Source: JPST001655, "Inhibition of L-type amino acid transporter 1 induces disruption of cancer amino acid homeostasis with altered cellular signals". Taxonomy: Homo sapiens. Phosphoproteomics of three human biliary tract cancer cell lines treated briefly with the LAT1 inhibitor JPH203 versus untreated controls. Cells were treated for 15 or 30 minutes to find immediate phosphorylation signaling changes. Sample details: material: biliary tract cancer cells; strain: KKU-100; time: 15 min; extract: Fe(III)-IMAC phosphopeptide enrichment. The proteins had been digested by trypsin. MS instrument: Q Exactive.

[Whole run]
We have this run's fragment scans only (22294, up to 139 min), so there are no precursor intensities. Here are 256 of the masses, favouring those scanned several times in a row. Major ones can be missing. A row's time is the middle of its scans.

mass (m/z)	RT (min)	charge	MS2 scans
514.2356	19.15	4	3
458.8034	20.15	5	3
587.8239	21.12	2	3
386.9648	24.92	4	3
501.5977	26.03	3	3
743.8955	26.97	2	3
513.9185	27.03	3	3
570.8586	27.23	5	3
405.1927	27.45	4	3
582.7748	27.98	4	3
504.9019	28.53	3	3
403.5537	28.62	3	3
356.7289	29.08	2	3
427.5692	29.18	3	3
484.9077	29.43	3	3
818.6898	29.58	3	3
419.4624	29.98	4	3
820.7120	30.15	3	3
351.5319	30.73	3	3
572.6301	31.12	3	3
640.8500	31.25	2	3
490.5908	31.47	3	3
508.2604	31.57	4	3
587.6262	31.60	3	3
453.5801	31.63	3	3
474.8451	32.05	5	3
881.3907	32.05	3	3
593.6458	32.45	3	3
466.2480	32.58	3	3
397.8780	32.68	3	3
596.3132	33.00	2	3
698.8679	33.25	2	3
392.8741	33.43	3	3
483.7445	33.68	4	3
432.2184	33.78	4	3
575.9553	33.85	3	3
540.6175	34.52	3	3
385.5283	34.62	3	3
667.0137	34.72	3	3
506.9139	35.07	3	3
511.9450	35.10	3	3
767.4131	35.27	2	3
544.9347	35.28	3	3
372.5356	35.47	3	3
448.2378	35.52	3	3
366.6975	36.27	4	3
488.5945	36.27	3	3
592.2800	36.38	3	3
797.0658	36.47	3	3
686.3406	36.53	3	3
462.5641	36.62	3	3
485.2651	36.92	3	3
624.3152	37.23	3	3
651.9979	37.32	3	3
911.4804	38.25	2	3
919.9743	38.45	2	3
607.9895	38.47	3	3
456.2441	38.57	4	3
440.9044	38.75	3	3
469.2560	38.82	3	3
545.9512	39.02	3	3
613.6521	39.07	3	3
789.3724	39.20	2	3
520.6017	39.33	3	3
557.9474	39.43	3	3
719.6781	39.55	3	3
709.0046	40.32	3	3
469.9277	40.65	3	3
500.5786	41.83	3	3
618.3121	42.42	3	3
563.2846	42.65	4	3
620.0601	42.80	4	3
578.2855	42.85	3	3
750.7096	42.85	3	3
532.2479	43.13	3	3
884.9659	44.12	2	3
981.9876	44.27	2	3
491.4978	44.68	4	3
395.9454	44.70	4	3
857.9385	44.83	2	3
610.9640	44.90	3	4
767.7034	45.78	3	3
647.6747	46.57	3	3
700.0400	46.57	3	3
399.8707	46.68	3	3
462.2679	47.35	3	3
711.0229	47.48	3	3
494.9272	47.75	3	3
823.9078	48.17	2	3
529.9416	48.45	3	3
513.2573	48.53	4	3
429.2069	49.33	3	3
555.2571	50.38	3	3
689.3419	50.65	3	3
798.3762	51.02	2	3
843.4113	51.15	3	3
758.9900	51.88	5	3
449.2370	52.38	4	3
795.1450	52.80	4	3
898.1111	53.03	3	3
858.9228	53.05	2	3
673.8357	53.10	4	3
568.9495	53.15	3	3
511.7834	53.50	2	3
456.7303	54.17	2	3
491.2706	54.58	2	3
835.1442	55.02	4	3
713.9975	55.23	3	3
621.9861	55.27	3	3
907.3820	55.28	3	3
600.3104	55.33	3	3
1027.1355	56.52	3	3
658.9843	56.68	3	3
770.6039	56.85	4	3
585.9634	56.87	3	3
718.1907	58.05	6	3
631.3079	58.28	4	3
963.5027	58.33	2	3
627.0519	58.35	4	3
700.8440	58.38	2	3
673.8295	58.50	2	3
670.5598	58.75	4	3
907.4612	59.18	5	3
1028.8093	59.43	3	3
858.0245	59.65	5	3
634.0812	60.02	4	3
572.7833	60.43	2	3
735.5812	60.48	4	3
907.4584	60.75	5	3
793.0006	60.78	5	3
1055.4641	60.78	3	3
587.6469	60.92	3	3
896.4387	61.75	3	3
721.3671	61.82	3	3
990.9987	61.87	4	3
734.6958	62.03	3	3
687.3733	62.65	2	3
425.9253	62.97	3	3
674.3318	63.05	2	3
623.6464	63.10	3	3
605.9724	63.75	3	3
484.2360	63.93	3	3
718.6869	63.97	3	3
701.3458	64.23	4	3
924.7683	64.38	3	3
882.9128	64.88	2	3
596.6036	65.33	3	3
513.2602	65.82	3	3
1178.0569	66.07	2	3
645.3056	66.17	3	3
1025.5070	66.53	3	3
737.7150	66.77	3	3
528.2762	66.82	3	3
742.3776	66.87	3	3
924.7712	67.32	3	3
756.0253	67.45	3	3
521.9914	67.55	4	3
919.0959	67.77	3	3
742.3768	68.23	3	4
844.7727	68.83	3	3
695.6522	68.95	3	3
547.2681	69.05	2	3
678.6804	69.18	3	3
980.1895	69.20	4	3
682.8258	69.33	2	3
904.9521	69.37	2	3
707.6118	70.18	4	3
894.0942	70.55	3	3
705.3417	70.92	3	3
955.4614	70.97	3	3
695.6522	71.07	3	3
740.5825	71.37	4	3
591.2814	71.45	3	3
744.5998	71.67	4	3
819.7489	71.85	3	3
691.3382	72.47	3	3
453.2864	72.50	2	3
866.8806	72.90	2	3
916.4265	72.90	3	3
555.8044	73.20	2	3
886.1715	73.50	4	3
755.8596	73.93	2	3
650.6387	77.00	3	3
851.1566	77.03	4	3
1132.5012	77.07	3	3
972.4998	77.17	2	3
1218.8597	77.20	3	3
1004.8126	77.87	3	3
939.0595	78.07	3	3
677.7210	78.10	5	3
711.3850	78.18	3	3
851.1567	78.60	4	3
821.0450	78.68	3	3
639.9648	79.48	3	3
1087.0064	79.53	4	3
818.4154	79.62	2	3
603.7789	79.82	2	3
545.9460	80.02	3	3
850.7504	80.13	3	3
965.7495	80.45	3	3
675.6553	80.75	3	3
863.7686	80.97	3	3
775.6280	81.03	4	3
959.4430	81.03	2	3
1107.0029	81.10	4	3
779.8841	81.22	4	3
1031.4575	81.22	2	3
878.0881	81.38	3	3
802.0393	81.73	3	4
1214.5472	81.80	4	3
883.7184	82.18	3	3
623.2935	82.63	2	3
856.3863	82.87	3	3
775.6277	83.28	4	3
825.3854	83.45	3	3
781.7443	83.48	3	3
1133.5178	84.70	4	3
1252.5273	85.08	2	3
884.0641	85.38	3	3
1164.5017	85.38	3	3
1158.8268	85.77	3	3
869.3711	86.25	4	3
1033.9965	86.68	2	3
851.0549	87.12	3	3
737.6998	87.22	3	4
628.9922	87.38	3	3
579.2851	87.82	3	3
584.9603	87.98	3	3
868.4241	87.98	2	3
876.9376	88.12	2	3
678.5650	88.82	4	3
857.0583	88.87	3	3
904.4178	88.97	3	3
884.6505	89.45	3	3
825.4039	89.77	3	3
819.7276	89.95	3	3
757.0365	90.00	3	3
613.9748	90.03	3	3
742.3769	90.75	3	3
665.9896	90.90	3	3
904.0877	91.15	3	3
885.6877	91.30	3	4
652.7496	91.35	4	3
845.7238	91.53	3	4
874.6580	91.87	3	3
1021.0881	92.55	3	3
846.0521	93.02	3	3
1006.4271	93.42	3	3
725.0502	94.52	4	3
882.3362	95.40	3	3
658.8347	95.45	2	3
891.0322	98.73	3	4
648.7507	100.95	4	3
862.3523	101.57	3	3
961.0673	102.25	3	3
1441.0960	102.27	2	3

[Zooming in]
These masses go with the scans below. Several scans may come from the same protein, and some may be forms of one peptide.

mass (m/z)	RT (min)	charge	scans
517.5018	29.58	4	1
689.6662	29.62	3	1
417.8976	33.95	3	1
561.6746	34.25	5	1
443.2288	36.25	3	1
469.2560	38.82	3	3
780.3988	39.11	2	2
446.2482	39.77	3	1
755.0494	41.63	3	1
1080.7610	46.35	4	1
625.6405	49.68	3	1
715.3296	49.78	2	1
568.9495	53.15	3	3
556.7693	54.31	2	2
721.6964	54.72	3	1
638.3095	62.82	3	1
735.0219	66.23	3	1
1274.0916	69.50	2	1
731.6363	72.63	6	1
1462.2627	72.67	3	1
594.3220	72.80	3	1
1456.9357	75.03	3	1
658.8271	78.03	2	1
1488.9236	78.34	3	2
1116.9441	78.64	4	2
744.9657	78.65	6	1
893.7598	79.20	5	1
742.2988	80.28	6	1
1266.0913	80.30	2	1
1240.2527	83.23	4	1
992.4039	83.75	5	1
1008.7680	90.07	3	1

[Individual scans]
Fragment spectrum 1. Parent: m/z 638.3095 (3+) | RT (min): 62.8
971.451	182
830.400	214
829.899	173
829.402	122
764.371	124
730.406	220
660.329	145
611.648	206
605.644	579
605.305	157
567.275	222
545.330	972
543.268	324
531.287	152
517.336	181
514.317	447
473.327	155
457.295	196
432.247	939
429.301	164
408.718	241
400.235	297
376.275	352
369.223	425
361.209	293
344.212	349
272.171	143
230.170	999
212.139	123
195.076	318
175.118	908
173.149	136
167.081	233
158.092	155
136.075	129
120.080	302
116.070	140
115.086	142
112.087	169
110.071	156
ID: [+229.1629]-NLGFS[+79.9663]PGDREENIR
Estimated probability: 99%
From: Bifunctional 3'-phosphoadenosine 5'-phosphosulfate synthase 2 (PAPSS2, O95340)
Identified fragments: 230.170 (intact tag) | 175.118 (y1) | 605.644 (precursor-98^3) | 514.317 (b3) | 344.212 (b1) | 543.268 (y9^2) | 120.080 (F immonium) | 408.718 (y6^2) | 730.406 (b5-98) | 457.295 (b2) | 971.451 (y8-17) | 112.087 (R-17 immonium) | 429.301 (a2) | 158.092 (y1-17) | 531.287 (y4) | 660.329 (y5) | 764.371 (b12-98^2)

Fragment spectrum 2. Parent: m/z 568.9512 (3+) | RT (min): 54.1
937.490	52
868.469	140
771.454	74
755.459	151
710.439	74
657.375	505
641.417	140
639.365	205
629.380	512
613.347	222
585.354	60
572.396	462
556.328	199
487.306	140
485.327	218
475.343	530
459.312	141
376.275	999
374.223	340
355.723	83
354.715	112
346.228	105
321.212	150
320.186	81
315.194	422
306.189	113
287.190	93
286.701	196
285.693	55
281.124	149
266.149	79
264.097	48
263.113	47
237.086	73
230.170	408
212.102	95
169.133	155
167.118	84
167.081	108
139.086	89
ID: [+229.1629]-GSIS[+79.9663]TPNS[+79.9663]PVK[+229.1629]
Estimated probability: 55%
Competing matches: [+229.1629]-GSIST[+79.9663]PNS[+79.9663]PVK[+229.1629], probability 40%
The fragments leave the site open.
From: Tetratricopeptide repeat protein 28 (TTC28, Q96AY4)
Identified fragments (top candidate): 376.275 (y1) | 475.343 (y2) | 657.375 (b5-98) | 572.396 (y3) | 230.170 (intact tag) | 374.223 (b2) | 556.328 (b4-98) | 286.701 (y3^2) | 755.459 (y5-98) | 321.212 (y4-98^2) | 459.312 (a3) | 868.469 (b7-98) | 487.306 (b3) | 641.417 (y4-98) | 346.228 (a2) | 212.102 (int. PN) | 287.190 (b1)

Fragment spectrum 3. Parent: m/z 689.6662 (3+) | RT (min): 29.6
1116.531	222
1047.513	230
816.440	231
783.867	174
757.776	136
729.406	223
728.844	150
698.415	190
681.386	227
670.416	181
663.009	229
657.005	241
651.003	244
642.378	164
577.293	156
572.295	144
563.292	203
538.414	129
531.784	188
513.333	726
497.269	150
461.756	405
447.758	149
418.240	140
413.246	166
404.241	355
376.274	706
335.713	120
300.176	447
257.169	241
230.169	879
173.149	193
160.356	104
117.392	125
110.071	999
ID: [+229.1629]-SRGS[+79.9663]VHSAC[+57.0215]SSEHK[+229.1629]
Estimated probability: 55%
Competing matches: [+229.1629]-S[+79.9663]RGSVHSAC[+57.0215]SSEHK[+229.1629], probability 45%
The fragments leave the site open.
From: Trafficking protein particle complex subunit 10 (TRAPPC10, P48553)
Identified fragments (top candidate): 110.071 (H immonium) | 230.169 (intact tag) | 513.333 (y2) | 376.274 (y1) | 300.176 (b4-98^2) | 461.756 (b7-98^2) | 657.005 (precursor-98^3) | 257.169 (y2^2) | 816.440 (y5) | 1047.513 (y7) | 729.406 (y4) | 1116.531 (y8-18) | 698.415 (b5-98) | 642.378 (y3) | 577.293 (b9-98^2) | 728.844 (b12-98^2) | 497.269 (b8-98^2) | 418.240 (b6-98^2)

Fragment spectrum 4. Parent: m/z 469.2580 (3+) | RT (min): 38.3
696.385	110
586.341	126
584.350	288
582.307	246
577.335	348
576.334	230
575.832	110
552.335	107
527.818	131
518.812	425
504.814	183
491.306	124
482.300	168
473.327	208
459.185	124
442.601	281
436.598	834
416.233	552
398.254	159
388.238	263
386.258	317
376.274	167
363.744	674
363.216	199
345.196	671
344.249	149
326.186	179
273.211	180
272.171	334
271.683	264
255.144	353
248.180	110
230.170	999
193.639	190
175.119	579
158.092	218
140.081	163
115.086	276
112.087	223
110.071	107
ID: [+229.1629]-DAPS[+79.9663]PK[+229.1629]PR
Estimated probability: 99%
From: Palmdelphin (PALMD, Q9NP74)
Identified fragments: 230.170 (intact tag) | 436.598 (precursor-98^3) | 363.744 (y4^2) | 345.196 (b1) | 175.119 (y1) | 416.233 (b2) | 518.812 (b6-98^2) | 255.144 (y2-17) | 272.171 (y2) | 388.238 (a2) | 582.307 (b4-98) | 112.087 (R-17 immonium) | 158.092 (y1-17) | 482.300 (y7-98^2) | 398.254 (y5-98^2)

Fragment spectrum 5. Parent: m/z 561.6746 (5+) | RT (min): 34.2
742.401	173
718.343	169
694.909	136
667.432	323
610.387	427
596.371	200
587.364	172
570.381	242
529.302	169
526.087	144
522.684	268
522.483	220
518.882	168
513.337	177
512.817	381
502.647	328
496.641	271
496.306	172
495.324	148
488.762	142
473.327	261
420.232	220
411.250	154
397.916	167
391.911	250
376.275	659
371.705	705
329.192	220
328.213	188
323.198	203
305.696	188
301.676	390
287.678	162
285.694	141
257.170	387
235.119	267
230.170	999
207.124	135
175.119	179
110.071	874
ID: [+229.1629]-RSEAS[+79.9663]PHENTNHK[+229.1629]S[+79.9663]PHK[+229.1629] selected as M+1
Estimated probability: 40%
Competing matches: another sequence or form, probability 60%
From: Palmdelphin (PALMD, Q9NP74), if the peptide is right
Identified fragments: 230.170 (intact tag) | 110.071 (H immonium) | 371.705 (b5-98^2) | 376.275 (y1) | 610.387 (y3) | 301.676 (b3^2) | 257.170 (y2^2) | 235.119 (int. PH) | 420.232 (b6-98^2) | 305.696 (y3^2) | 513.337 (y2) | 742.401 (b5-98) | 496.306 (y2-17) | 587.364 (y6-98^2) | 495.324 (y2-18) | 488.762 (b7-98^2) | 694.909 (y8-98^2) | 207.124 (int. PH-28)

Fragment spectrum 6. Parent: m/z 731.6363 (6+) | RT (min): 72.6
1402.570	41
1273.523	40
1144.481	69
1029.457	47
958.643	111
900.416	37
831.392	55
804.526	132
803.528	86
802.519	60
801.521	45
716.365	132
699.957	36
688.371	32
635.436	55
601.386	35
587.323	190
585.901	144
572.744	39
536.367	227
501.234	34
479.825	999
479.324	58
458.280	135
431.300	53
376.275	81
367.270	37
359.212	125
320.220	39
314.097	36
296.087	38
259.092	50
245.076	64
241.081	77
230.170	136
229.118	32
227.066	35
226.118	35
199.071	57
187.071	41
ID: [+229.1629]-EVEEDS[+79.9663]EDEEM[+15.9949]S[+79.9663]EDEEDDS[+79.9663]SGEEVVIPQK[+229.1629]K[+229.1629]
Estimated probability: 40%
Competing matches: [+229.1629]-EVEEDS[+79.9663]EDEEM[+15.9949]S[+79.9663]EDEEDDSS[+79.9663]GEEVVIPQK[+229.1629]K[+229.1629], probability 35%; [+229.1629]-EVEEDS[+79.9663]EDEEM[+15.9949]SEDEEDDS[+79.9663]S[+79.9663]GEEVVIPQK[+229.1629]K[+229.1629], probability 25%
The fragments leave the site open.
From: Nucleolin (NCL, P19338)
Identified fragments (top candidate): 479.825 (y4^2) | 536.367 (y5^2) | 587.323 (b3) | 585.901 (y6^2) | 230.170 (intact tag) | 458.280 (b2) | 716.365 (b4) | 359.212 (b1) | 958.643 (y4) | 376.275 (y1) | 241.081 (int. EE-18) | 1144.481 (b8-98) | 245.076 (int. ED) | 831.392 (b5) | 635.436 (y7^2) | 431.300 (y3^2) | 259.092 (int. EE) | 1029.457 (b7-98) | 187.071 (int. GE) | 1402.570 (b10-98) | 1273.523 (b9-98) | 320.220 (y4^3) | 900.416 (b6-98) | 367.270 (y2^2) | 699.957 (y8^2) | 226.118 (int. PQ) | 227.066 (int. ED-18) | 229.118 (int. VE) | 688.371 (a4)

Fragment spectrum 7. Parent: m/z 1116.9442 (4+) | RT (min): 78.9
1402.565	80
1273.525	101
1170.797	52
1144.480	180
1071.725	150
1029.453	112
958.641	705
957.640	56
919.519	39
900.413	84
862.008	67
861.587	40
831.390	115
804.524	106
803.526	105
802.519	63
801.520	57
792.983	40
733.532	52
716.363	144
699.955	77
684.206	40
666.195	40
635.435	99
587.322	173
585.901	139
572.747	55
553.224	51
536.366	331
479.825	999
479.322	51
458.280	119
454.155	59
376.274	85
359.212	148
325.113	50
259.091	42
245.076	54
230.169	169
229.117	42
ID: [+229.1629]-EVEEDS[+79.9663]EDEEM[+15.9949]S[+79.9663]EDEEDDS[+79.9663]S[+79.9663]GEEVVIPQK[+229.1629]K[+229.1629]
Estimated probability: 98%
From: Nucleolin (NCL, P19338)
Identified fragments: 479.825 (y4^2) | 958.641 (y4) | 536.366 (y5^2) | 1144.480 (b8-98) | 587.322 (b3) | 230.169 (intact tag) | 1071.725 (y5) | 359.212 (b1) | 716.363 (b4) | 585.901 (y6^2) | 458.280 (b2) | 831.390 (b5) | 1029.453 (b7-98) | 1273.525 (b9-98) | 635.435 (y7^2) | 376.274 (y1) | 900.413 (b6-98) | 1402.565 (b10-98) | 699.955 (y8^2) | 245.076 (int. ED) | 1170.797 (y6) | 733.532 (y2) | 259.091 (int. EE) | 229.117 (int. VE) | 792.983 (y10^2) | 861.587 (y3)

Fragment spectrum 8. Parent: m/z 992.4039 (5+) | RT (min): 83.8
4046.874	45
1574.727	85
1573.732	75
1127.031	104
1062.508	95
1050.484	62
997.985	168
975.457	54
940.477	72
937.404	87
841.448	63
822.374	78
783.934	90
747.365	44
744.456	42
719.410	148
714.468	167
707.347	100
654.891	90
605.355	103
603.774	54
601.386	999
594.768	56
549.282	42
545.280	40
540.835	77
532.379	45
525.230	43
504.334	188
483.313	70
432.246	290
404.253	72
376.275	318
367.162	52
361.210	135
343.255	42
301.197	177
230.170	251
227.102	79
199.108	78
ID: [+229.1629]-MAPPPK[+229.1629]EVEEDS[+79.9663]EDEEM[+15.9949]S[+79.9663]EDEEDDS[+79.9663]S[+79.9663]GEEVVIPQK[+229.1629]
Estimated probability: 85%
Competing matches: another sequence or form, probability 15%
From: Nucleolin (NCL, P19338)
Identified fragments: 601.386 (y3) | 376.275 (y1) | 432.246 (b2) | 230.170 (intact tag) | 504.334 (y2) | 301.197 (y3^2) | 997.985 (b14-98^2) | 714.468 (y4) | 719.410 (b9^2) | 361.210 (b1) | 1127.031 (b16-98^2) | 605.355 (b7^2) | 1062.508 (b15-98^2) | 654.891 (b8^2) | 783.934 (b10^2) | 540.835 (b6^2) | 404.253 (a2) | 940.477 (b13-98^2) | 841.448 (b11^2)

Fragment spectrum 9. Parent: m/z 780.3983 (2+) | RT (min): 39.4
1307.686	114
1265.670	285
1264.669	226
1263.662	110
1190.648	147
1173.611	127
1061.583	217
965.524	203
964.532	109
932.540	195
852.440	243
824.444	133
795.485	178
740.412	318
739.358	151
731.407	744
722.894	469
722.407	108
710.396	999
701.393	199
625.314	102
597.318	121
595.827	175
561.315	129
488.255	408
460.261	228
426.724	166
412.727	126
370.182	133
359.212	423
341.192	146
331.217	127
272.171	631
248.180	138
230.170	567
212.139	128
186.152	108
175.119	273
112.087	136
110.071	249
ID: [+229.1629]-EEHGGLIRS[+79.9663]PR
Estimated probability: 99%
From: Splicing factor U2AF 65 kDa subunit (U2AF2, P26368)
Identified fragments: 731.407 (precursor-98^2) | 272.171 (y2) | 230.170 (intact tag) | 359.212 (b1) | 488.255 (b2) | 175.119 (y1) | 110.071 (H immonium) | 852.440 (b6) | 460.261 (a2) | 965.524 (b7) | 595.827 (b9-98^2) | 426.724 (b6^2) | 739.358 (b5) | 1190.648 (b9-98) | 341.192 (y3-98) | 112.087 (R-17 immonium) | 824.444 (a6) | 370.182 (b5^2) | 561.315 (b8^2) | 331.217 (a1) | 597.318 (a3) | 625.314 (b3)

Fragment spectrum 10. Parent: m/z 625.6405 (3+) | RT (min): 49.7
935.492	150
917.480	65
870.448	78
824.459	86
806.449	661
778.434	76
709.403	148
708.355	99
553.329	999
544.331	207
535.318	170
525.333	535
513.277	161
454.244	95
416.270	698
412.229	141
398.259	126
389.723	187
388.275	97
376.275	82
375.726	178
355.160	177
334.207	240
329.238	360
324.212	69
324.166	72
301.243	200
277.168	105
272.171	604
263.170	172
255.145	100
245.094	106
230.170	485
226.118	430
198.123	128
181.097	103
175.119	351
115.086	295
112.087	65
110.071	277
ID: [+229.1629]-VSHPQEPM[+15.9949]LTAS[+79.9663]PR
Estimated probability: 98%
From: Carboxyl-terminal PDZ ligand of neuronal nitric oxide synthase protein (NOS1AP, O75052)
Identified fragments: 553.329 (b3) | 416.270 (b2) | 272.171 (y2) | 525.333 (a3) | 230.170 (intact tag) | 226.118 (int. PQ) | 329.238 (b1) | 175.119 (y1) | 110.071 (H immonium) | 301.243 (a1) | 389.723 (b5^2) | 355.160 (int. PQE) | 535.318 (b3-18) | 513.277 (y5-98) | 412.229 (y4-98) | 198.123 (int. PQ-28) | 398.259 (b2-18) | 245.094 (int. PM[+15.9949]) | 277.168 (b3^2) | 255.145 (y2-17) | 388.275 (a2) | 454.244 (b6^2) | 870.448 (y8-98) | 778.434 (b5) | 112.087 (R-17 immonium)

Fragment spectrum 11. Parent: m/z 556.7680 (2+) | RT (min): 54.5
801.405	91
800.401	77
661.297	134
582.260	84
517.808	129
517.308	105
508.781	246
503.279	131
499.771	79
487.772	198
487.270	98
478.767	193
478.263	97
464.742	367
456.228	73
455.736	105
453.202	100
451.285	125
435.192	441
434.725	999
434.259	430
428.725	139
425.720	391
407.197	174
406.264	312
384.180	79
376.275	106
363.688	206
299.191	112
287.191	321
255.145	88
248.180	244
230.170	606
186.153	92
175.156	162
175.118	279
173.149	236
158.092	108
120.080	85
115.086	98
ID: no peptide assigned

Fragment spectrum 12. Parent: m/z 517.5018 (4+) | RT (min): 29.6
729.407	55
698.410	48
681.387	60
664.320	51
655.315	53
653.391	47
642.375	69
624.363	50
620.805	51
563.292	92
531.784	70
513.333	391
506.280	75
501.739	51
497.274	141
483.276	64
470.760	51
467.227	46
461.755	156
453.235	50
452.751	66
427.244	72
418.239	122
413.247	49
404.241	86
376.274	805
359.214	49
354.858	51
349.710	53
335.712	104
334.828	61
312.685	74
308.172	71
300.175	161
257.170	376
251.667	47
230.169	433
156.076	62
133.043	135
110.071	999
ID: [+229.1629]-S[+79.9663]RGSVHSAC[+57.0215]SSEHK[+229.1629]
Estimated probability: 55%
Competing matches: [+229.1629]-SRGS[+79.9663]VHSAC[+57.0215]SSEHK[+229.1629], probability 45%
The fragments leave the site open.
From: Trafficking protein particle complex subunit 10 (TRAPPC10, P48553)
Identified fragments (top candidate): 110.071 (H immonium) | 376.274 (y1) | 230.169 (intact tag) | 513.333 (y2) | 257.170 (y2^2) | 300.175 (b4-98^2) | 461.755 (b7-98^2) | 497.274 (b8-98^2) | 133.043 (C(cam) immonium) | 418.239 (b6-98^2) | 312.685 (y3-18^2) | 642.375 (y3) | 729.407 (y4) | 349.710 (b5-98^2) | 501.739 (b7-18^2) | 664.320 (b11-98^2) | 620.805 (b10-98^2) | 624.363 (y3-18) | 698.410 (b5-98) | 467.227 (b6^2)

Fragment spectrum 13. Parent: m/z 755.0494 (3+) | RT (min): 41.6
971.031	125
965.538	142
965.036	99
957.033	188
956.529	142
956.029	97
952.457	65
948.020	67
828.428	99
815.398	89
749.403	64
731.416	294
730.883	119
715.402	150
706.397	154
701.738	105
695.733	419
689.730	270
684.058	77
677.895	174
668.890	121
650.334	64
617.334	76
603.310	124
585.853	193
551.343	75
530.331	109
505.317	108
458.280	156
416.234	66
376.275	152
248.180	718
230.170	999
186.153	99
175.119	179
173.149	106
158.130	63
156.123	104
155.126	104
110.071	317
ID: [+229.1629]-GEATK[+229.1629]RS[+79.9663]PS[+79.9663]PEEK[+229.1629]
Estimated probability: 98%
From: DnaJ homolog subfamily B member 2 (DNAJB2, P25686)
Identified fragments: 230.170 (intact tag) | 731.416 (y4) | 585.853 (b7-98^2) | 376.275 (y1) | 505.317 (y2) | 815.398 (b10^2) | 617.334 (y3-17) | 551.343 (b6^2) | 416.234 (b2)

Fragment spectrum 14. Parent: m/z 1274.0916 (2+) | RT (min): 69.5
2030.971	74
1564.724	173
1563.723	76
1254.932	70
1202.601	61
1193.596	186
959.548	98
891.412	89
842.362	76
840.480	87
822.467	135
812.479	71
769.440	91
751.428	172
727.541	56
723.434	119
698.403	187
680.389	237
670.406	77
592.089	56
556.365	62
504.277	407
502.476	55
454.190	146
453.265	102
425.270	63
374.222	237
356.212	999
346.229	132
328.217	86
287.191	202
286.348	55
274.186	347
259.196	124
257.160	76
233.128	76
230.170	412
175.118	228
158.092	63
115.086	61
ID: [+229.1629]-GS[+79.9663]PLNAAPYGIESM[+15.9949]SQDTEVR
Estimated probability: 85%
Competing matches: another sequence or form, probability 15%
From: Tyrosine-protein phosphatase non-receptor type 1 (PTPN1, P18031)
Identified fragments: 356.212 (b2-98) | 230.170 (intact tag) | 504.277 (y4) | 274.186 (y2) | 680.389 (b5-98) | 175.118 (y1) | 287.191 (b1) | 751.428 (b6-98) | 454.190 (b2) | 822.467 (b7-98) | 259.196 (a1) | 453.265 (b3-98) | 257.160 (y2-17) | 1563.723 (y14-64) | 158.092 (y1-17)

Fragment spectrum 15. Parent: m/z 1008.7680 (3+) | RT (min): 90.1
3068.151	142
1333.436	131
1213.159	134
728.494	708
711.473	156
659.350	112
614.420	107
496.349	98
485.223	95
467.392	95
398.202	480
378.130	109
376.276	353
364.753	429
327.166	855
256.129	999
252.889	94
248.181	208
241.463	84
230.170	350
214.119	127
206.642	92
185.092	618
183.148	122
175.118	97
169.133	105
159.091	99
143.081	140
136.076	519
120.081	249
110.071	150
ID: [+42.0106]-AAAAAAAGDS[+79.9663]DSWDADAFS[+79.9663]VEDPVRK[+229.1629]
Estimated probability: 20%
Competing matches: [+42.0106]-AAAAAAAGDSDS[+79.9663]WDADAFS[+79.9663]VEDPVRK[+229.1629], probability 20%; [+42.0106]-AAAAAAAGDS[+79.9663]DS[+79.9663]WDADAFSVEDPVRK[+229.1629], probability 15%; another sequence or form, probability 45%
The fragments leave the site open.
From: Eukaryotic translation initiation factor 3 subunit J (EIF3J, O75822), if the peptide is right
Identified fragments (top candidate): 256.129 (b3) | 327.166 (b4) | 728.494 (y4) | 185.092 (b2) | 398.202 (b5) | 364.753 (y4^2) | 376.276 (y1) | 230.170 (intact tag) | 120.081 (F immonium) | 711.473 (y4-17) | 143.081 (int. AA) | 214.119 (int. AAA) | 614.420 (y3-17) | 159.091 (W immonium)

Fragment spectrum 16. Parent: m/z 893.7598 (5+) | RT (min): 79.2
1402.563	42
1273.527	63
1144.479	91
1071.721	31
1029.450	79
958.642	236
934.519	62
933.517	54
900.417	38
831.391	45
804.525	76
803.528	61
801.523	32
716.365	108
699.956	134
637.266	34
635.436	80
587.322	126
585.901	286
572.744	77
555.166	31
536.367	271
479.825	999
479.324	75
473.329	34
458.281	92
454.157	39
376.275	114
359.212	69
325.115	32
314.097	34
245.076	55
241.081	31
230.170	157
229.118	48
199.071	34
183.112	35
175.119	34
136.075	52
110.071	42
Same neutral mass as scan 7, in a different charge state and at about the same time. Recurring here: that scan's y1, y4, y4^2, y5, y5^2, y6^2, y7^2 and y8^2.
ID: [+229.1629]-EVEEDS[+79.9663]EDEEM[+15.9949]S[+79.9663]EDEEDDS[+79.9663]S[+79.9663]GEEVVIPQK[+229.1629]K[+229.1629]
Estimated probability: 98%
From: Nucleolin (NCL, P19338)
Identified fragments: 479.825 (y4^2) | 585.901 (y6^2) | 536.367 (y5^2) | 958.642 (y4) | 230.170 (intact tag) | 699.956 (y8^2) | 587.322 (b3) | 376.275 (y1) | 716.365 (b4) | 458.281 (b2) | 1144.479 (b8-98) | 635.436 (y7^2) | 1029.450 (b7-98) | 359.212 (b1) | 1273.527 (b9-98) | 245.076 (int. ED) | 229.118 (int. VE) | 831.391 (b5) | 1402.563 (b10-98) | 900.417 (b6-98) | 1071.721 (y5)

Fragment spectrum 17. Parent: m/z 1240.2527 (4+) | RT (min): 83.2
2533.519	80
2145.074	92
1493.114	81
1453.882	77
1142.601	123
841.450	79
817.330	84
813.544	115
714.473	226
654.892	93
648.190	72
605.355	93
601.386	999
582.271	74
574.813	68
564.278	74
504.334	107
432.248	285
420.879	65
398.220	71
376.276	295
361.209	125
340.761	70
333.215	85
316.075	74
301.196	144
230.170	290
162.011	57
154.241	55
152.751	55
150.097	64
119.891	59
The same neutral mass as scan 8, in a different charge state. The peaks in common include scan 8's b7^2, b8^2, b11^2, y1, y2, y3, y3^2 and y4.
ID: [+229.1629]-MAPPPK[+229.1629]EVEEDS[+79.9663]EDEEM[+15.9949]S[+79.9663]EDEEDDS[+79.9663]S[+79.9663]GEEVVIPQK[+229.1629]
Estimated probability: 65%
Competing matches: another sequence or form, probability 35%
From: Nucleolin (NCL, P19338), if the peptide is right
Identified fragments: 601.386 (y3) | 376.276 (y1) | 230.170 (intact tag) | 432.248 (b2) | 714.473 (y4) | 301.196 (y3^2) | 361.209 (b1) | 813.544 (y5) | 504.334 (y2) | 605.355 (b7^2) | 654.892 (b8^2) | 333.215 (a1) | 841.450 (b11^2)

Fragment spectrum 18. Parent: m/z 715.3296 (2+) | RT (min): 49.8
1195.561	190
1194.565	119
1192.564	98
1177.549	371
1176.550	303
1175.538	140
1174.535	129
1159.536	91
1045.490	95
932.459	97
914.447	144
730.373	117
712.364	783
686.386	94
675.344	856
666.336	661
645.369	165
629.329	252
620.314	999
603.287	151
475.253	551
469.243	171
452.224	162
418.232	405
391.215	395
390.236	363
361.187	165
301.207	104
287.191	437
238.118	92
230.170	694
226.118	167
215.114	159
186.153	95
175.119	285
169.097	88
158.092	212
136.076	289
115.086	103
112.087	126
ID: [+229.1629]-GMGPGT[+79.9663]PAGYGR
Estimated probability: 99%
From: Splicing factor, proline- and glutamine-rich (SFPQ, P23246)
Identified fragments: 620.314 (y6) | 712.364 (b6-98) | 230.170 (intact tag) | 666.336 (precursor-98^2) | 475.253 (b3) | 287.191 (b1) | 418.232 (b2) | 390.236 (a2) | 136.076 (Y immonium) | 175.119 (y1) | 629.329 (b5) | 158.092 (y1-17) | 226.118 (int. PAG) | 452.224 (y4) | 215.114 (y2-17) | 603.287 (y6-17) | 914.447 (y10-98) | 112.087 (R-17 immonium) | 1045.490 (y11-98) | 169.097 (int. PA)

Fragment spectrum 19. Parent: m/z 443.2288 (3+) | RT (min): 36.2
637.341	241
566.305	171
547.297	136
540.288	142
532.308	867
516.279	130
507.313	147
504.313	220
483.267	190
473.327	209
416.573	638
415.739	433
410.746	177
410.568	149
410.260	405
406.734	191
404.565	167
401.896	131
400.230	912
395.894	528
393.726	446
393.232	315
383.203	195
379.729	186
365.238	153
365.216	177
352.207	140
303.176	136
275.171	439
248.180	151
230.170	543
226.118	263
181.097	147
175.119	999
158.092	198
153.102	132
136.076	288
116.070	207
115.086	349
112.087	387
ID: [+229.1629]-YRPTT[+79.9663]PQR
Estimated probability: 90%
Competing matches: [+229.1629]-YRPT[+79.9663]TPQR, probability 5%
The fragments leave the site open.
From: Palmdelphin (PALMD, Q9NP74)
Identified fragments (top candidate): 175.119 (y1) | 400.230 (y3) | 532.308 (b2-17) | 230.170 (intact tag) | 275.171 (b2^2) | 415.739 (b5-98^2) | 112.087 (R-17 immonium) | 393.232 (b1) | 136.076 (Y immonium) | 226.118 (int. PQ) | 158.092 (y1-17) | 383.203 (y3-17) | 483.267 (y4-98) | 365.216 (b4-18^2) | 365.238 (a1) | 410.568 (precursor-98^3) | 303.176 (y2)

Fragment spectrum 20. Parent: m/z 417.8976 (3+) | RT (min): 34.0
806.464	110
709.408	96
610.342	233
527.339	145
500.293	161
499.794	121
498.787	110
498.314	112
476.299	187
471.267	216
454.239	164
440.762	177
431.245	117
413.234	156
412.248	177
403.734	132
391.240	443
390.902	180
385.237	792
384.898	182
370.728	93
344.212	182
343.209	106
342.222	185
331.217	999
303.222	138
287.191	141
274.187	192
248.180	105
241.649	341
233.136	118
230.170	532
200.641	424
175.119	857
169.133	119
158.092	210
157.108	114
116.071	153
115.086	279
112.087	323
ID: [+229.1629]-TPVRQS[+79.9663]VR
Estimated probability: 99%
From: Rho GTPase-activating protein 11A (ARHGAP11A, Q6P4F7)
Identified fragments: 331.217 (b1) | 175.119 (y1) | 385.237 (precursor-98^3) | 230.170 (intact tag) | 112.087 (R-17 immonium) | 471.267 (y4-98) | 158.092 (y1-17) | 274.187 (y2) | 342.222 (b4^2) | 440.762 (b6-98^2) | 412.248 (y7-98^2) | 527.339 (b3) | 303.222 (a1) | 157.108 (y1-18) | 343.209 (y3-98)

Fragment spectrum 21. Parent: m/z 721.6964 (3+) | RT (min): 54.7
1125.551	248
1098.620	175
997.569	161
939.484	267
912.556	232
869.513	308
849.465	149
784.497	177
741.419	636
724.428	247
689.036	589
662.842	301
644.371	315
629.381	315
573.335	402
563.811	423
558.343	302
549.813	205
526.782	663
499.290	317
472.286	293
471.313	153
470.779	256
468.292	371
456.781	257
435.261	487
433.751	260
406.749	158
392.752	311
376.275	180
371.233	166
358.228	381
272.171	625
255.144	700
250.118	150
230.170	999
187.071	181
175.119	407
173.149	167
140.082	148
ID: [+229.1629]-RGLGAGAGAGEES[+79.9663]PATSLPR
Estimated probability: 99%
From: Membrane-associated progesterone receptor component 2 (PGRMC2, O15173)
Identified fragments: 230.170 (intact tag) | 255.144 (y2-17) | 741.419 (y7) | 272.171 (y2) | 689.036 (precursor-98^3) | 435.261 (b8^2) | 563.811 (b11^2) | 175.119 (y1) | 573.335 (y5) | 499.290 (b10^2) | 644.371 (y6) | 869.513 (b8) | 662.842 (b13-98^2) | 472.286 (y4) | 939.484 (y9-98) | 470.779 (b9^2) | 1125.551 (y11-98) | 724.428 (b6-17) | 187.071 (int. GE) | 371.233 (b6^2) | 997.569 (b10) | 406.749 (b7^2)

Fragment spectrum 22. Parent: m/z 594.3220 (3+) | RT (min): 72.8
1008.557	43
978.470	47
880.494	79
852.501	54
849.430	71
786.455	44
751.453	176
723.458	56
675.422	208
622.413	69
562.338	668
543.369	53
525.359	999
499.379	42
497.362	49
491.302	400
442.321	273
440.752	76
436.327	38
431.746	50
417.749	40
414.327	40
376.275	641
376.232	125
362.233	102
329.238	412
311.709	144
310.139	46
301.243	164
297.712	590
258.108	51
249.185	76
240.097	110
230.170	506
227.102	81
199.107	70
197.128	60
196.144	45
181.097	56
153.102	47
ID: [+229.1629]-VLT[+79.9663]PEEQLADK[+229.1629]
Estimated probability: 99%
From: Eukaryotic translation initiation factor 3 subunit J (EIF3J, O75822)
Identified fragments: 525.359 (b3-98) | 562.338 (y3) | 376.275 (y1) | 230.170 (intact tag) | 329.238 (b1) | 491.302 (y2) | 442.321 (b2) | 675.422 (y4) | 751.453 (b5-98) | 301.243 (a1) | 240.097 (int. EQ-18) | 227.102 (int. PE) | 880.494 (b6-98) | 849.430 (b5) | 199.107 (int. PE-28) | 622.413 (b4-98) | 258.108 (int. EQ) | 978.470 (b6) | 786.455 (y5-17) | 1008.557 (b7-98) | 414.327 (a2)

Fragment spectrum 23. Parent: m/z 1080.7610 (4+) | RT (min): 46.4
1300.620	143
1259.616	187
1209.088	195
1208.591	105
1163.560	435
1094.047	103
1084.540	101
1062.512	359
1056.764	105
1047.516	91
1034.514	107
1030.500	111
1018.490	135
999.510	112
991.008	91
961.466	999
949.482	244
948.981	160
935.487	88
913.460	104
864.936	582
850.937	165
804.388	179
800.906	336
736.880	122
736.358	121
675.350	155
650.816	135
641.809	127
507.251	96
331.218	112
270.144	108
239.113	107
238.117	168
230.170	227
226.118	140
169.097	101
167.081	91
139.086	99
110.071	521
ID: [+229.1629]-TQSEESRPQSLQQPATSTTETPAS[+79.9663]PAHTTPQTQSTSGR
Estimated probability: 45%
Competing matches: [+229.1629]-TQSEESRPQSLQQPATSTTET[+79.9663]PASPAHTTPQTQSTSGR, probability 30%; [+229.1629]-TQSEESRPQSLQQPATST[+79.9663]TETPASPAHTTPQTQSTSGR, probability 5%; another sequence or form, probability 20%
The fragments leave the site open.
From: Cyclic AMP-dependent transcription factor ATF-2 (ATF2, P15336), if the peptide is right
Identified fragments (top candidate): 961.466 (y9) | 864.936 (b13^2) | 110.071 (H immonium) | 1163.560 (y11) | 1062.512 (y10) | 800.906 (b12^2) | 949.482 (b15^2+i) | 230.170 (intact tag) | 1209.088 (b20^2+i) | 804.388 (b5) | 948.981 (b15^2) | 675.350 (b4) | 1300.620 (y12) | 226.118 (int. PQ) | 650.816 (y12^2) | 641.809 (y12-18^2) | 736.880 (b11^2) | 736.358 (y7) | 999.510 (b16^2) | 331.218 (b1) | 1030.500 (b7-17) | 270.144 (int. PAT) | 239.113 (int. HT) | 1034.514 (b17-17^2) | 1208.591 (b20^2) | 913.460 (b14^2) | 1084.540 (b18-18^2) | 169.097 (int. PA) | 507.251 (y5) | 1047.516 (b7)

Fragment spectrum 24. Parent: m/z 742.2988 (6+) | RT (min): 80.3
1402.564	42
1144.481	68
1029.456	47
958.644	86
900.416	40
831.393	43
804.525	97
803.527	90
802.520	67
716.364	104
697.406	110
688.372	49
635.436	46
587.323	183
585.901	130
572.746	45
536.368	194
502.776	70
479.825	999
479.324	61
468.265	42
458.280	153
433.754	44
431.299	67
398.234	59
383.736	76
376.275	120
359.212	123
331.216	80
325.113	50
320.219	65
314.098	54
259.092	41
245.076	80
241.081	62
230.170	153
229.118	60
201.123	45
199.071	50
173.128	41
Compared with scan 7, the neutral mass is about 16.00 Da lighter. Recurring here: that scan's b4, b5, y1, y4, y4^2, y5^2, y6^2 and y7^2.
ID: [+229.1629]-EVEEDS[+79.9663]EDEEMS[+79.9663]EDEEDDS[+79.9663]S[+79.9663]GEEVVIPQK[+229.1629]K[+229.1629]
Estimated probability: 98%
From: Nucleolin (NCL, P19338)
Identified fragments: 479.825 (y4^2) | 536.368 (y5^2) | 587.323 (b3) | 230.170 (intact tag) | 458.280 (b2) | 585.901 (y6^2) | 359.212 (b1) | 376.275 (y1) | 716.364 (b4) | 958.644 (y4) | 331.216 (a1) | 245.076 (int. ED) | 1144.481 (b8-98) | 431.299 (y3^2) | 320.219 (y4^3) | 241.081 (int. EE-18) | 229.118 (int. VE) | 688.372 (a4) | 1029.456 (b7-98) | 635.436 (y7^2) | 201.123 (int. VE-28) | 831.393 (b5) | 1402.564 (b10-98) | 259.092 (int. EE) | 900.416 (b6-98)

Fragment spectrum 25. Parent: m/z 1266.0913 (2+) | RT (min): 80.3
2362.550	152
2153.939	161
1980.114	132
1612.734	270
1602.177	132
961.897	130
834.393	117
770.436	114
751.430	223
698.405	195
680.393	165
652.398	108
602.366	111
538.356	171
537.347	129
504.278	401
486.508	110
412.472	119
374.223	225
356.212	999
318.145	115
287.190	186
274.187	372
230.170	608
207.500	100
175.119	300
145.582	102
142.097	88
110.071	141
Against scan 14, the neutral mass is about 16.00 Da lighter. The peaks in common include that scan's b1, y1, y2 and y4.
ID: [+229.1629]-GS[+79.9663]PLNAAPYGIESMSQDTEVR
Estimated probability: 90%
From: Tyrosine-protein phosphatase non-receptor type 1 (PTPN1, P18031)
Identified fragments: 356.212 (b2-98) | 230.170 (intact tag) | 504.278 (y4) | 274.187 (y2) | 175.119 (y1) | 751.430 (b6-98) | 287.190 (b1) | 680.393 (b5-98) | 834.393 (y7) | 318.145 (int. PYG)

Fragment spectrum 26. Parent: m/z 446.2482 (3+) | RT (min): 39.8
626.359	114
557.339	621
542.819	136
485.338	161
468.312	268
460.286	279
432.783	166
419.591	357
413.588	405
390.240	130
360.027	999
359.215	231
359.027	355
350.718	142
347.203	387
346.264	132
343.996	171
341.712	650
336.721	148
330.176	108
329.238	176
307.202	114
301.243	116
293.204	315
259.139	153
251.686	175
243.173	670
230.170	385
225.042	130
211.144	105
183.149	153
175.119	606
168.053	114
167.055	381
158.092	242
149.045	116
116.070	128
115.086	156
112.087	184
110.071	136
ID: [+229.1629]-VRQS[+79.9663]PLATR
Estimated probability: 99%
From: Peroxisomal membrane protein PEX14 (PEX14, O75381)
Identified fragments: 243.173 (b2^2) | 341.712 (b4-98^2) | 557.339 (y5) | 175.119 (y1) | 413.588 (precursor-98^3) | 347.203 (y3) | 230.170 (intact tag) | 460.286 (y4) | 468.312 (b2-17) | 158.092 (y1-17) | 112.087 (R-17 immonium) | 329.238 (b1) | 485.338 (b2) | 259.139 (y2-17) | 183.149 (int. PL-28) | 390.240 (b5-98^2) | 301.243 (a1) | 626.359 (y6-98) | 307.202 (b3^2) | 330.176 (y3-17) | 211.144 (int. PL)

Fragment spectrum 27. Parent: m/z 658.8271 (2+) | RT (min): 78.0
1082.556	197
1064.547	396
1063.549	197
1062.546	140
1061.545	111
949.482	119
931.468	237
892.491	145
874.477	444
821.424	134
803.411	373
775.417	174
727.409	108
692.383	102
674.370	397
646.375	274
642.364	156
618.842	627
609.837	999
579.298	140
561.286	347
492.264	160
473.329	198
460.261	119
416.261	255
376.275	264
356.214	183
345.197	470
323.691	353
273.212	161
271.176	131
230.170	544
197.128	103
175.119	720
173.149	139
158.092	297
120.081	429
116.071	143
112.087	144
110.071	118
ID: [+229.1629]-DFS[+79.9663]LEQLR
Estimated probability: 99%
From: Membrane-associated progesterone receptor component 2 (PGRMC2, O15173)
Identified fragments: 609.837 (precursor-98^2) | 175.119 (y1) | 230.170 (intact tag) | 345.197 (b1) | 874.477 (y7-98) | 120.081 (F immonium) | 674.370 (b4-98) | 803.411 (b5-98) | 561.286 (b3-98) | 158.092 (y1-17) | 416.261 (y3) | 931.468 (b6-98) | 492.264 (b2) | 112.087 (R-17 immonium) | 271.176 (y2-17) | 727.409 (y6-98)

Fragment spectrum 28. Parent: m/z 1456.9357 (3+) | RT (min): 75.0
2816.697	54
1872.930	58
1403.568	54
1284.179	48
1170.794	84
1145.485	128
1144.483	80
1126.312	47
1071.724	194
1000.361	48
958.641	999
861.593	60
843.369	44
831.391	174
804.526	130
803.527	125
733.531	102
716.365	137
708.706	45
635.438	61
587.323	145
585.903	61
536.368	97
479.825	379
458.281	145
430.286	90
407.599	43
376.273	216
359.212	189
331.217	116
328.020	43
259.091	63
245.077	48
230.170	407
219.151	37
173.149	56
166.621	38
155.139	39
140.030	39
ID: [+229.1629]-EVEEDS[+79.9663]EDEEMS[+79.9663]EDEEDDS[+79.9663]SGEEVVIPQK[+229.1629]K[+229.1629]
Estimated probability: 30%
Competing matches: [+229.1629]-EVEEDS[+79.9663]EDEEMS[+79.9663]EDEEDDSS[+79.9663]GEEVVIPQK[+229.1629]K[+229.1629], probability 25%; [+229.1629]-EVEEDS[+79.9663]EDEEMSEDEEDDS[+79.9663]S[+79.9663]GEEVVIPQK[+229.1629]K[+229.1629], probability 25%; another sequence or form, probability 20%
The fragments leave the site open.
From: Nucleolin (NCL, P19338)
Identified fragments (top candidate): 958.641 (y4) | 230.170 (intact tag) | 479.825 (y4^2) | 376.273 (y1) | 1071.724 (y5) | 359.212 (b1) | 831.391 (b5) | 587.323 (b3) | 458.281 (b2) | 716.365 (b4) | 331.217 (a1) | 733.531 (y2) | 536.368 (y5^2) | 430.286 (a2) | 1170.794 (y6) | 1144.483 (b8-98) | 259.091 (int. EE) | 635.438 (y7^2) | 585.903 (y6^2) | 861.593 (y3) | 245.077 (int. ED)

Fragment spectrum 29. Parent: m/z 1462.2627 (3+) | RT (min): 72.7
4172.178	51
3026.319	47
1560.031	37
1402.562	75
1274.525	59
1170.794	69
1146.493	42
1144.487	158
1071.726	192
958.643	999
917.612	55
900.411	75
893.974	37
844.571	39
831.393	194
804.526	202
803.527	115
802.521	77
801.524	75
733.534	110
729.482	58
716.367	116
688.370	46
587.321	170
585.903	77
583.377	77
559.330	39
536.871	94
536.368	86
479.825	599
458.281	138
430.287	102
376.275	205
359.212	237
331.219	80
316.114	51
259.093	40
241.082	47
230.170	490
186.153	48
ID: [+229.1629]-EVEEDS[+79.9663]EDEEM[+15.9949]S[+79.9663]EDEEDDS[+79.9663]SGEEVVIPQK[+229.1629]K[+229.1629]
Estimated probability: 35%
Competing matches: [+229.1629]-EVEEDS[+79.9663]EDEEM[+15.9949]S[+79.9663]EDEEDDSS[+79.9663]GEEVVIPQK[+229.1629]K[+229.1629], probability 30%; [+229.1629]-EVEEDS[+79.9663]EDEEM[+15.9949]SEDEEDDS[+79.9663]S[+79.9663]GEEVVIPQK[+229.1629]K[+229.1629], probability 25%
The fragments leave the site open.
From: Nucleolin (NCL, P19338)
Identified fragments (top candidate): 958.643 (y4) | 479.825 (y4^2) | 230.170 (intact tag) | 359.212 (b1) | 376.275 (y1) | 831.393 (b5) | 1071.726 (y5) | 587.321 (b3) | 1144.487 (b8-98) | 458.281 (b2) | 716.367 (b4) | 733.534 (y2) | 430.287 (a2) | 536.871 (y5^2+i) | 536.368 (y5^2) | 331.219 (a1) | 583.377 (int. PQK[+229.1629]) | 585.903 (y6^2) | 1402.562 (b10-98) | 900.411 (b6-98) | 1170.794 (y6) | 316.114 (int. GEE) | 241.082 (int. EE-18) | 688.370 (a4) | 259.093 (int. EE) | 844.571 (y3-17) | 559.330 (a3)

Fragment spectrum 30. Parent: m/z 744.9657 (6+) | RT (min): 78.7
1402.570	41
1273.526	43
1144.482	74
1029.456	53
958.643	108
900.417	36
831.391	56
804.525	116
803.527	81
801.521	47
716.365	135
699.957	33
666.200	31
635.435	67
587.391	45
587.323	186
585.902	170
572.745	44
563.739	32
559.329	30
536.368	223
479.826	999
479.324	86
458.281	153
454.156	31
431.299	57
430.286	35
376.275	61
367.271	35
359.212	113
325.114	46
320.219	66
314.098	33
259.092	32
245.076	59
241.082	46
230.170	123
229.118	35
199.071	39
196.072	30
The same neutral mass as scan 7, in a different charge state and at about the same time. Recurring here: that scan's b5, y1, y4, y4^2, y5^2, y6^2, y7^2 and y8^2.
ID: [+229.1629]-EVEEDS[+79.9663]EDEEM[+15.9949]S[+79.9663]EDEEDDS[+79.9663]S[+79.9663]GEEVVIPQK[+229.1629]K[+229.1629]
Estimated probability: 98%
From: Nucleolin (NCL, P19338)
Identified fragments: 479.826 (y4^2) | 536.368 (y5^2) | 587.323 (b3) | 585.902 (y6^2) | 458.281 (b2) | 716.365 (b4) | 230.170 (intact tag) | 359.212 (b1) | 958.643 (y4) | 1144.482 (b8-98) | 635.435 (y7^2) | 320.219 (y4^3) | 376.275 (y1) | 245.076 (int. ED) | 431.299 (y3^2) | 831.391 (b5) | 1029.456 (b7-98) | 241.082 (int. EE-18) | 1273.526 (b9-98) | 1402.570 (b10-98) | 900.417 (b6-98) | 367.271 (y2^2) | 229.118 (int. VE) | 430.286 (a2) | 699.957 (y8^2) | 259.092 (int. EE) | 559.329 (a3)

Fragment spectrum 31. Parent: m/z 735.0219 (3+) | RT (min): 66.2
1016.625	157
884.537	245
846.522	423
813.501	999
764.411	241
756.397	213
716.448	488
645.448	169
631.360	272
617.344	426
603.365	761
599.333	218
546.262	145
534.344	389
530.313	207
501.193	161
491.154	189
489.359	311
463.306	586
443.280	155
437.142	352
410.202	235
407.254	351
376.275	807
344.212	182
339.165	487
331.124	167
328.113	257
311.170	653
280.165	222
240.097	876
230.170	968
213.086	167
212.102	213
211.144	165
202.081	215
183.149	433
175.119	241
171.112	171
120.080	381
ID: [+42.0106]-SSNC[+57.0215]TSTTAVAVAPLS[+79.9663]ASK[+229.1629]
Estimated probability: 99%
From: Phosphatidylinositol 5-phosphate 4-kinase type-2 beta (PIP4K2B, P78356)
Identified fragments: 813.501 (y6-98) | 230.170 (intact tag) | 376.275 (y1) | 603.365 (y4-98) | 463.306 (y2) | 716.448 (y5-98) | 617.344 (y10-18^2) | 534.344 (y3) | 407.254 (y6-98^2) | 884.537 (y7-98) | 491.154 (b4) | 331.124 (b3)

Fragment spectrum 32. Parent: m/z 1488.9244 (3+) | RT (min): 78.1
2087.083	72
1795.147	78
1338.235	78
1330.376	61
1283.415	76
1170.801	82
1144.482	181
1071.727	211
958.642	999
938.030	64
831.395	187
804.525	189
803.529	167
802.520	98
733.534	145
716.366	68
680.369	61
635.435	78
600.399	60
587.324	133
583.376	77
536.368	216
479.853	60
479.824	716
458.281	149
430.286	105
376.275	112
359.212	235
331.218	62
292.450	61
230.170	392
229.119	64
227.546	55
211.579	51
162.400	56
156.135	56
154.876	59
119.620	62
Same neutral mass as scan 30, in a different charge state. Recurring here: that scan's b3, b4, b5, y1, y4, y4^2, y5^2 and y7^2.
ID: [+229.1629]-EVEEDS[+79.9663]EDEEM[+15.9949]S[+79.9663]EDEEDDS[+79.9663]S[+79.9663]GEEVVIPQK[+229.1629]K[+229.1629]
Estimated probability: 85%
Competing matches: another sequence or form, probability 15%
From: Nucleolin (NCL, P19338)
Identified fragments: 958.642 (y4) | 479.824 (y4^2) | 230.170 (intact tag) | 359.212 (b1) | 536.368 (y5^2) | 1071.727 (y5) | 831.395 (b5) | 1144.482 (b8-98) | 458.281 (b2) | 733.534 (y2) | 587.324 (b3) | 376.275 (y1) | 430.286 (a2) | 1170.801 (y6) | 635.435 (y7^2) | 583.376 (int. PQK[+229.1629]) | 716.366 (b4) | 229.119 (int. VE) | 331.218 (a1)

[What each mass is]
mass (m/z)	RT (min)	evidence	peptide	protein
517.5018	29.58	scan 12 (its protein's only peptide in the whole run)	[+229.1629]-S[+79.9663]RGSVHSAC[+57.0215]SSEHK[+229.1629] (site uncertain)	TRAPPC10 (rests on one peptide)
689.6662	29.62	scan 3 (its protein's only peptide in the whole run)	[+229.1629]-SRGS[+79.9663]VHSAC[+57.0215]SSEHK[+229.1629] (site uncertain)	TRAPPC10 (rests on one peptide)
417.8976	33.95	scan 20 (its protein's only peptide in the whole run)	[+229.1629]-TPVRQS[+79.9663]VR	ARHGAP11A (rests on one peptide)
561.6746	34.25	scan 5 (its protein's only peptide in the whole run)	[+229.1629]-RSEAS[+79.9663]PHENTNHK[+229.1629]S[+79.9663]PHK[+229.1629] selected as M+1 (only a guess)	PALMD, if the peptide is right (rests on one peptide)
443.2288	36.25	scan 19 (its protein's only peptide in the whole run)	[+229.1629]-YRPTT[+79.9663]PQR (site uncertain)	PALMD (rests on one peptide)
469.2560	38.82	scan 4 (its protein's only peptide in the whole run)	[+229.1629]-DAPS[+79.9663]PK[+229.1629]PR	PALMD (rests on one peptide)
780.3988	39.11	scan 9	[+229.1629]-EEHGGLIRS[+79.9663]PR	U2AF2
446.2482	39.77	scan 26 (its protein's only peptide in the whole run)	[+229.1629]-VRQS[+79.9663]PLATR	PEX14 (rests on one peptide)
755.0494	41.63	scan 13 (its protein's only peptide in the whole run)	[+229.1629]-GEATK[+229.1629]RS[+79.9663]PS[+79.9663]PEEK[+229.1629]	DNAJB2 (rests on one peptide)
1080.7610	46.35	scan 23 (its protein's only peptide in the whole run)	[+229.1629]-TQSEESRPQSLQQPATSTTETPAS[+79.9663]PAHTTPQTQSTSGR (only a guess)	ATF2, if the peptide is right (rests on one peptide)
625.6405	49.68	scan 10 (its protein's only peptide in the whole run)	[+229.1629]-VSHPQEPM[+15.9949]LTAS[+79.9663]PR	NOS1AP (rests on one peptide)
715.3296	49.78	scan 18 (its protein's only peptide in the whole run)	[+229.1629]-GMGPGT[+79.9663]PAGYGR	SFPQ (rests on one peptide)
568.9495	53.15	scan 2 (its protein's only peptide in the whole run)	[+229.1629]-GSIS[+79.9663]TPNS[+79.9663]PVK[+229.1629] (site uncertain)	TTC28 (rests on one peptide)
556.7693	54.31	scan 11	no label	-
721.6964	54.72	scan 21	[+229.1629]-RGLGAGAGAGEES[+79.9663]PATSLPR	PGRMC2
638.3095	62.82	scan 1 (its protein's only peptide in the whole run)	[+229.1629]-NLGFS[+79.9663]PGDREENIR	PAPSS2 (rests on one peptide)
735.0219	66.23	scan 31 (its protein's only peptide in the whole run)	[+42.0106]-SSNC[+57.0215]TSTTAVAVAPLS[+79.9663]ASK[+229.1629]	PIP4K2B (rests on one peptide)
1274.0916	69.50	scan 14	[+229.1629]-GS[+79.9663]PLNAAPYGIESM[+15.9949]SQDTEVR	PTPN1
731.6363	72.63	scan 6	[+229.1629]-EVEEDS[+79.9663]EDEEM[+15.9949]S[+79.9663]EDEEDDS[+79.9663]SGEEVVIPQK[+229.1629]K[+229.1629] (site uncertain)	NCL
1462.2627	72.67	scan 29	[+229.1629]-EVEEDS[+79.9663]EDEEM[+15.9949]S[+79.9663]EDEEDDS[+79.9663]SGEEVVIPQK[+229.1629]K[+229.1629] (site uncertain)	NCL
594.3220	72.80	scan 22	[+229.1629]-VLT[+79.9663]PEEQLADK[+229.1629]	EIF3J
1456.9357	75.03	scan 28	[+229.1629]-EVEEDS[+79.9663]EDEEMS[+79.9663]EDEEDDS[+79.9663]SGEEVVIPQK[+229.1629]K[+229.1629] (site uncertain)	NCL
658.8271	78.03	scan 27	[+229.1629]-DFS[+79.9663]LEQLR	PGRMC2
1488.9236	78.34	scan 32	[+229.1629]-EVEEDS[+79.9663]EDEEM[+15.9949]S[+79.9663]EDEEDDS[+79.9663]S[+79.9663]GEEVVIPQK[+229.1629]K[+229.1629]	NCL
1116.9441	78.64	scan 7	[+229.1629]-EVEEDS[+79.9663]EDEEM[+15.9949]S[+79.9663]EDEEDDS[+79.9663]S[+79.9663]GEEVVIPQK[+229.1629]K[+229.1629]	NCL
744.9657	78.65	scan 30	[+229.1629]-EVEEDS[+79.9663]EDEEM[+15.9949]S[+79.9663]EDEEDDS[+79.9663]S[+79.9663]GEEVVIPQK[+229.1629]K[+229.1629]	NCL
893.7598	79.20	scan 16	[+229.1629]-EVEEDS[+79.9663]EDEEM[+15.9949]S[+79.9663]EDEEDDS[+79.9663]S[+79.9663]GEEVVIPQK[+229.1629]K[+229.1629]	NCL
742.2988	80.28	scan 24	[+229.1629]-EVEEDS[+79.9663]EDEEMS[+79.9663]EDEEDDS[+79.9663]S[+79.9663]GEEVVIPQK[+229.1629]K[+229.1629]	NCL
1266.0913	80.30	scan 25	[+229.1629]-GS[+79.9663]PLNAAPYGIESMSQDTEVR	PTPN1
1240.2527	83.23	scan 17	[+229.1629]-MAPPPK[+229.1629]EVEEDS[+79.9663]EDEEM[+15.9949]S[+79.9663]EDEEDDS[+79.9663]S[+79.9663]GEEVVIPQK[+229.1629] (uncertain)	NCL, if the peptide is right
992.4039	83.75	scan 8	[+229.1629]-MAPPPK[+229.1629]EVEEDS[+79.9663]EDEEM[+15.9949]S[+79.9663]EDEEDDS[+79.9663]S[+79.9663]GEEVVIPQK[+229.1629]	NCL
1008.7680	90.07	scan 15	[+42.0106]-AAAAAAAGDS[+79.9663]DSWDADAFS[+79.9663]VEDPVRK[+229.1629] (only a guess)	EIF3J, if the peptide is right

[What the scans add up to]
- Scans 4 and 19: 2 peptides of Palmdelphin (PALMD, Q9NP74). These scans cover residues 267-274 and 361-368 of its 551 residues. Scan 5 may belong here too.
- Scans 6, 7, 8, 16, 24, 28, 29, 30 and 32: 2 peptides of Nucleolin (NCL, P19338). These scans cover residues 17-52 of its 710 residues. Scan 17 may belong here too.
- Scans 21 and 27: 2 peptides of Membrane-associated progesterone receptor component 2 (PGRMC2, O15173). These scans cover residues 78-97 and 102-109 of its 223 residues.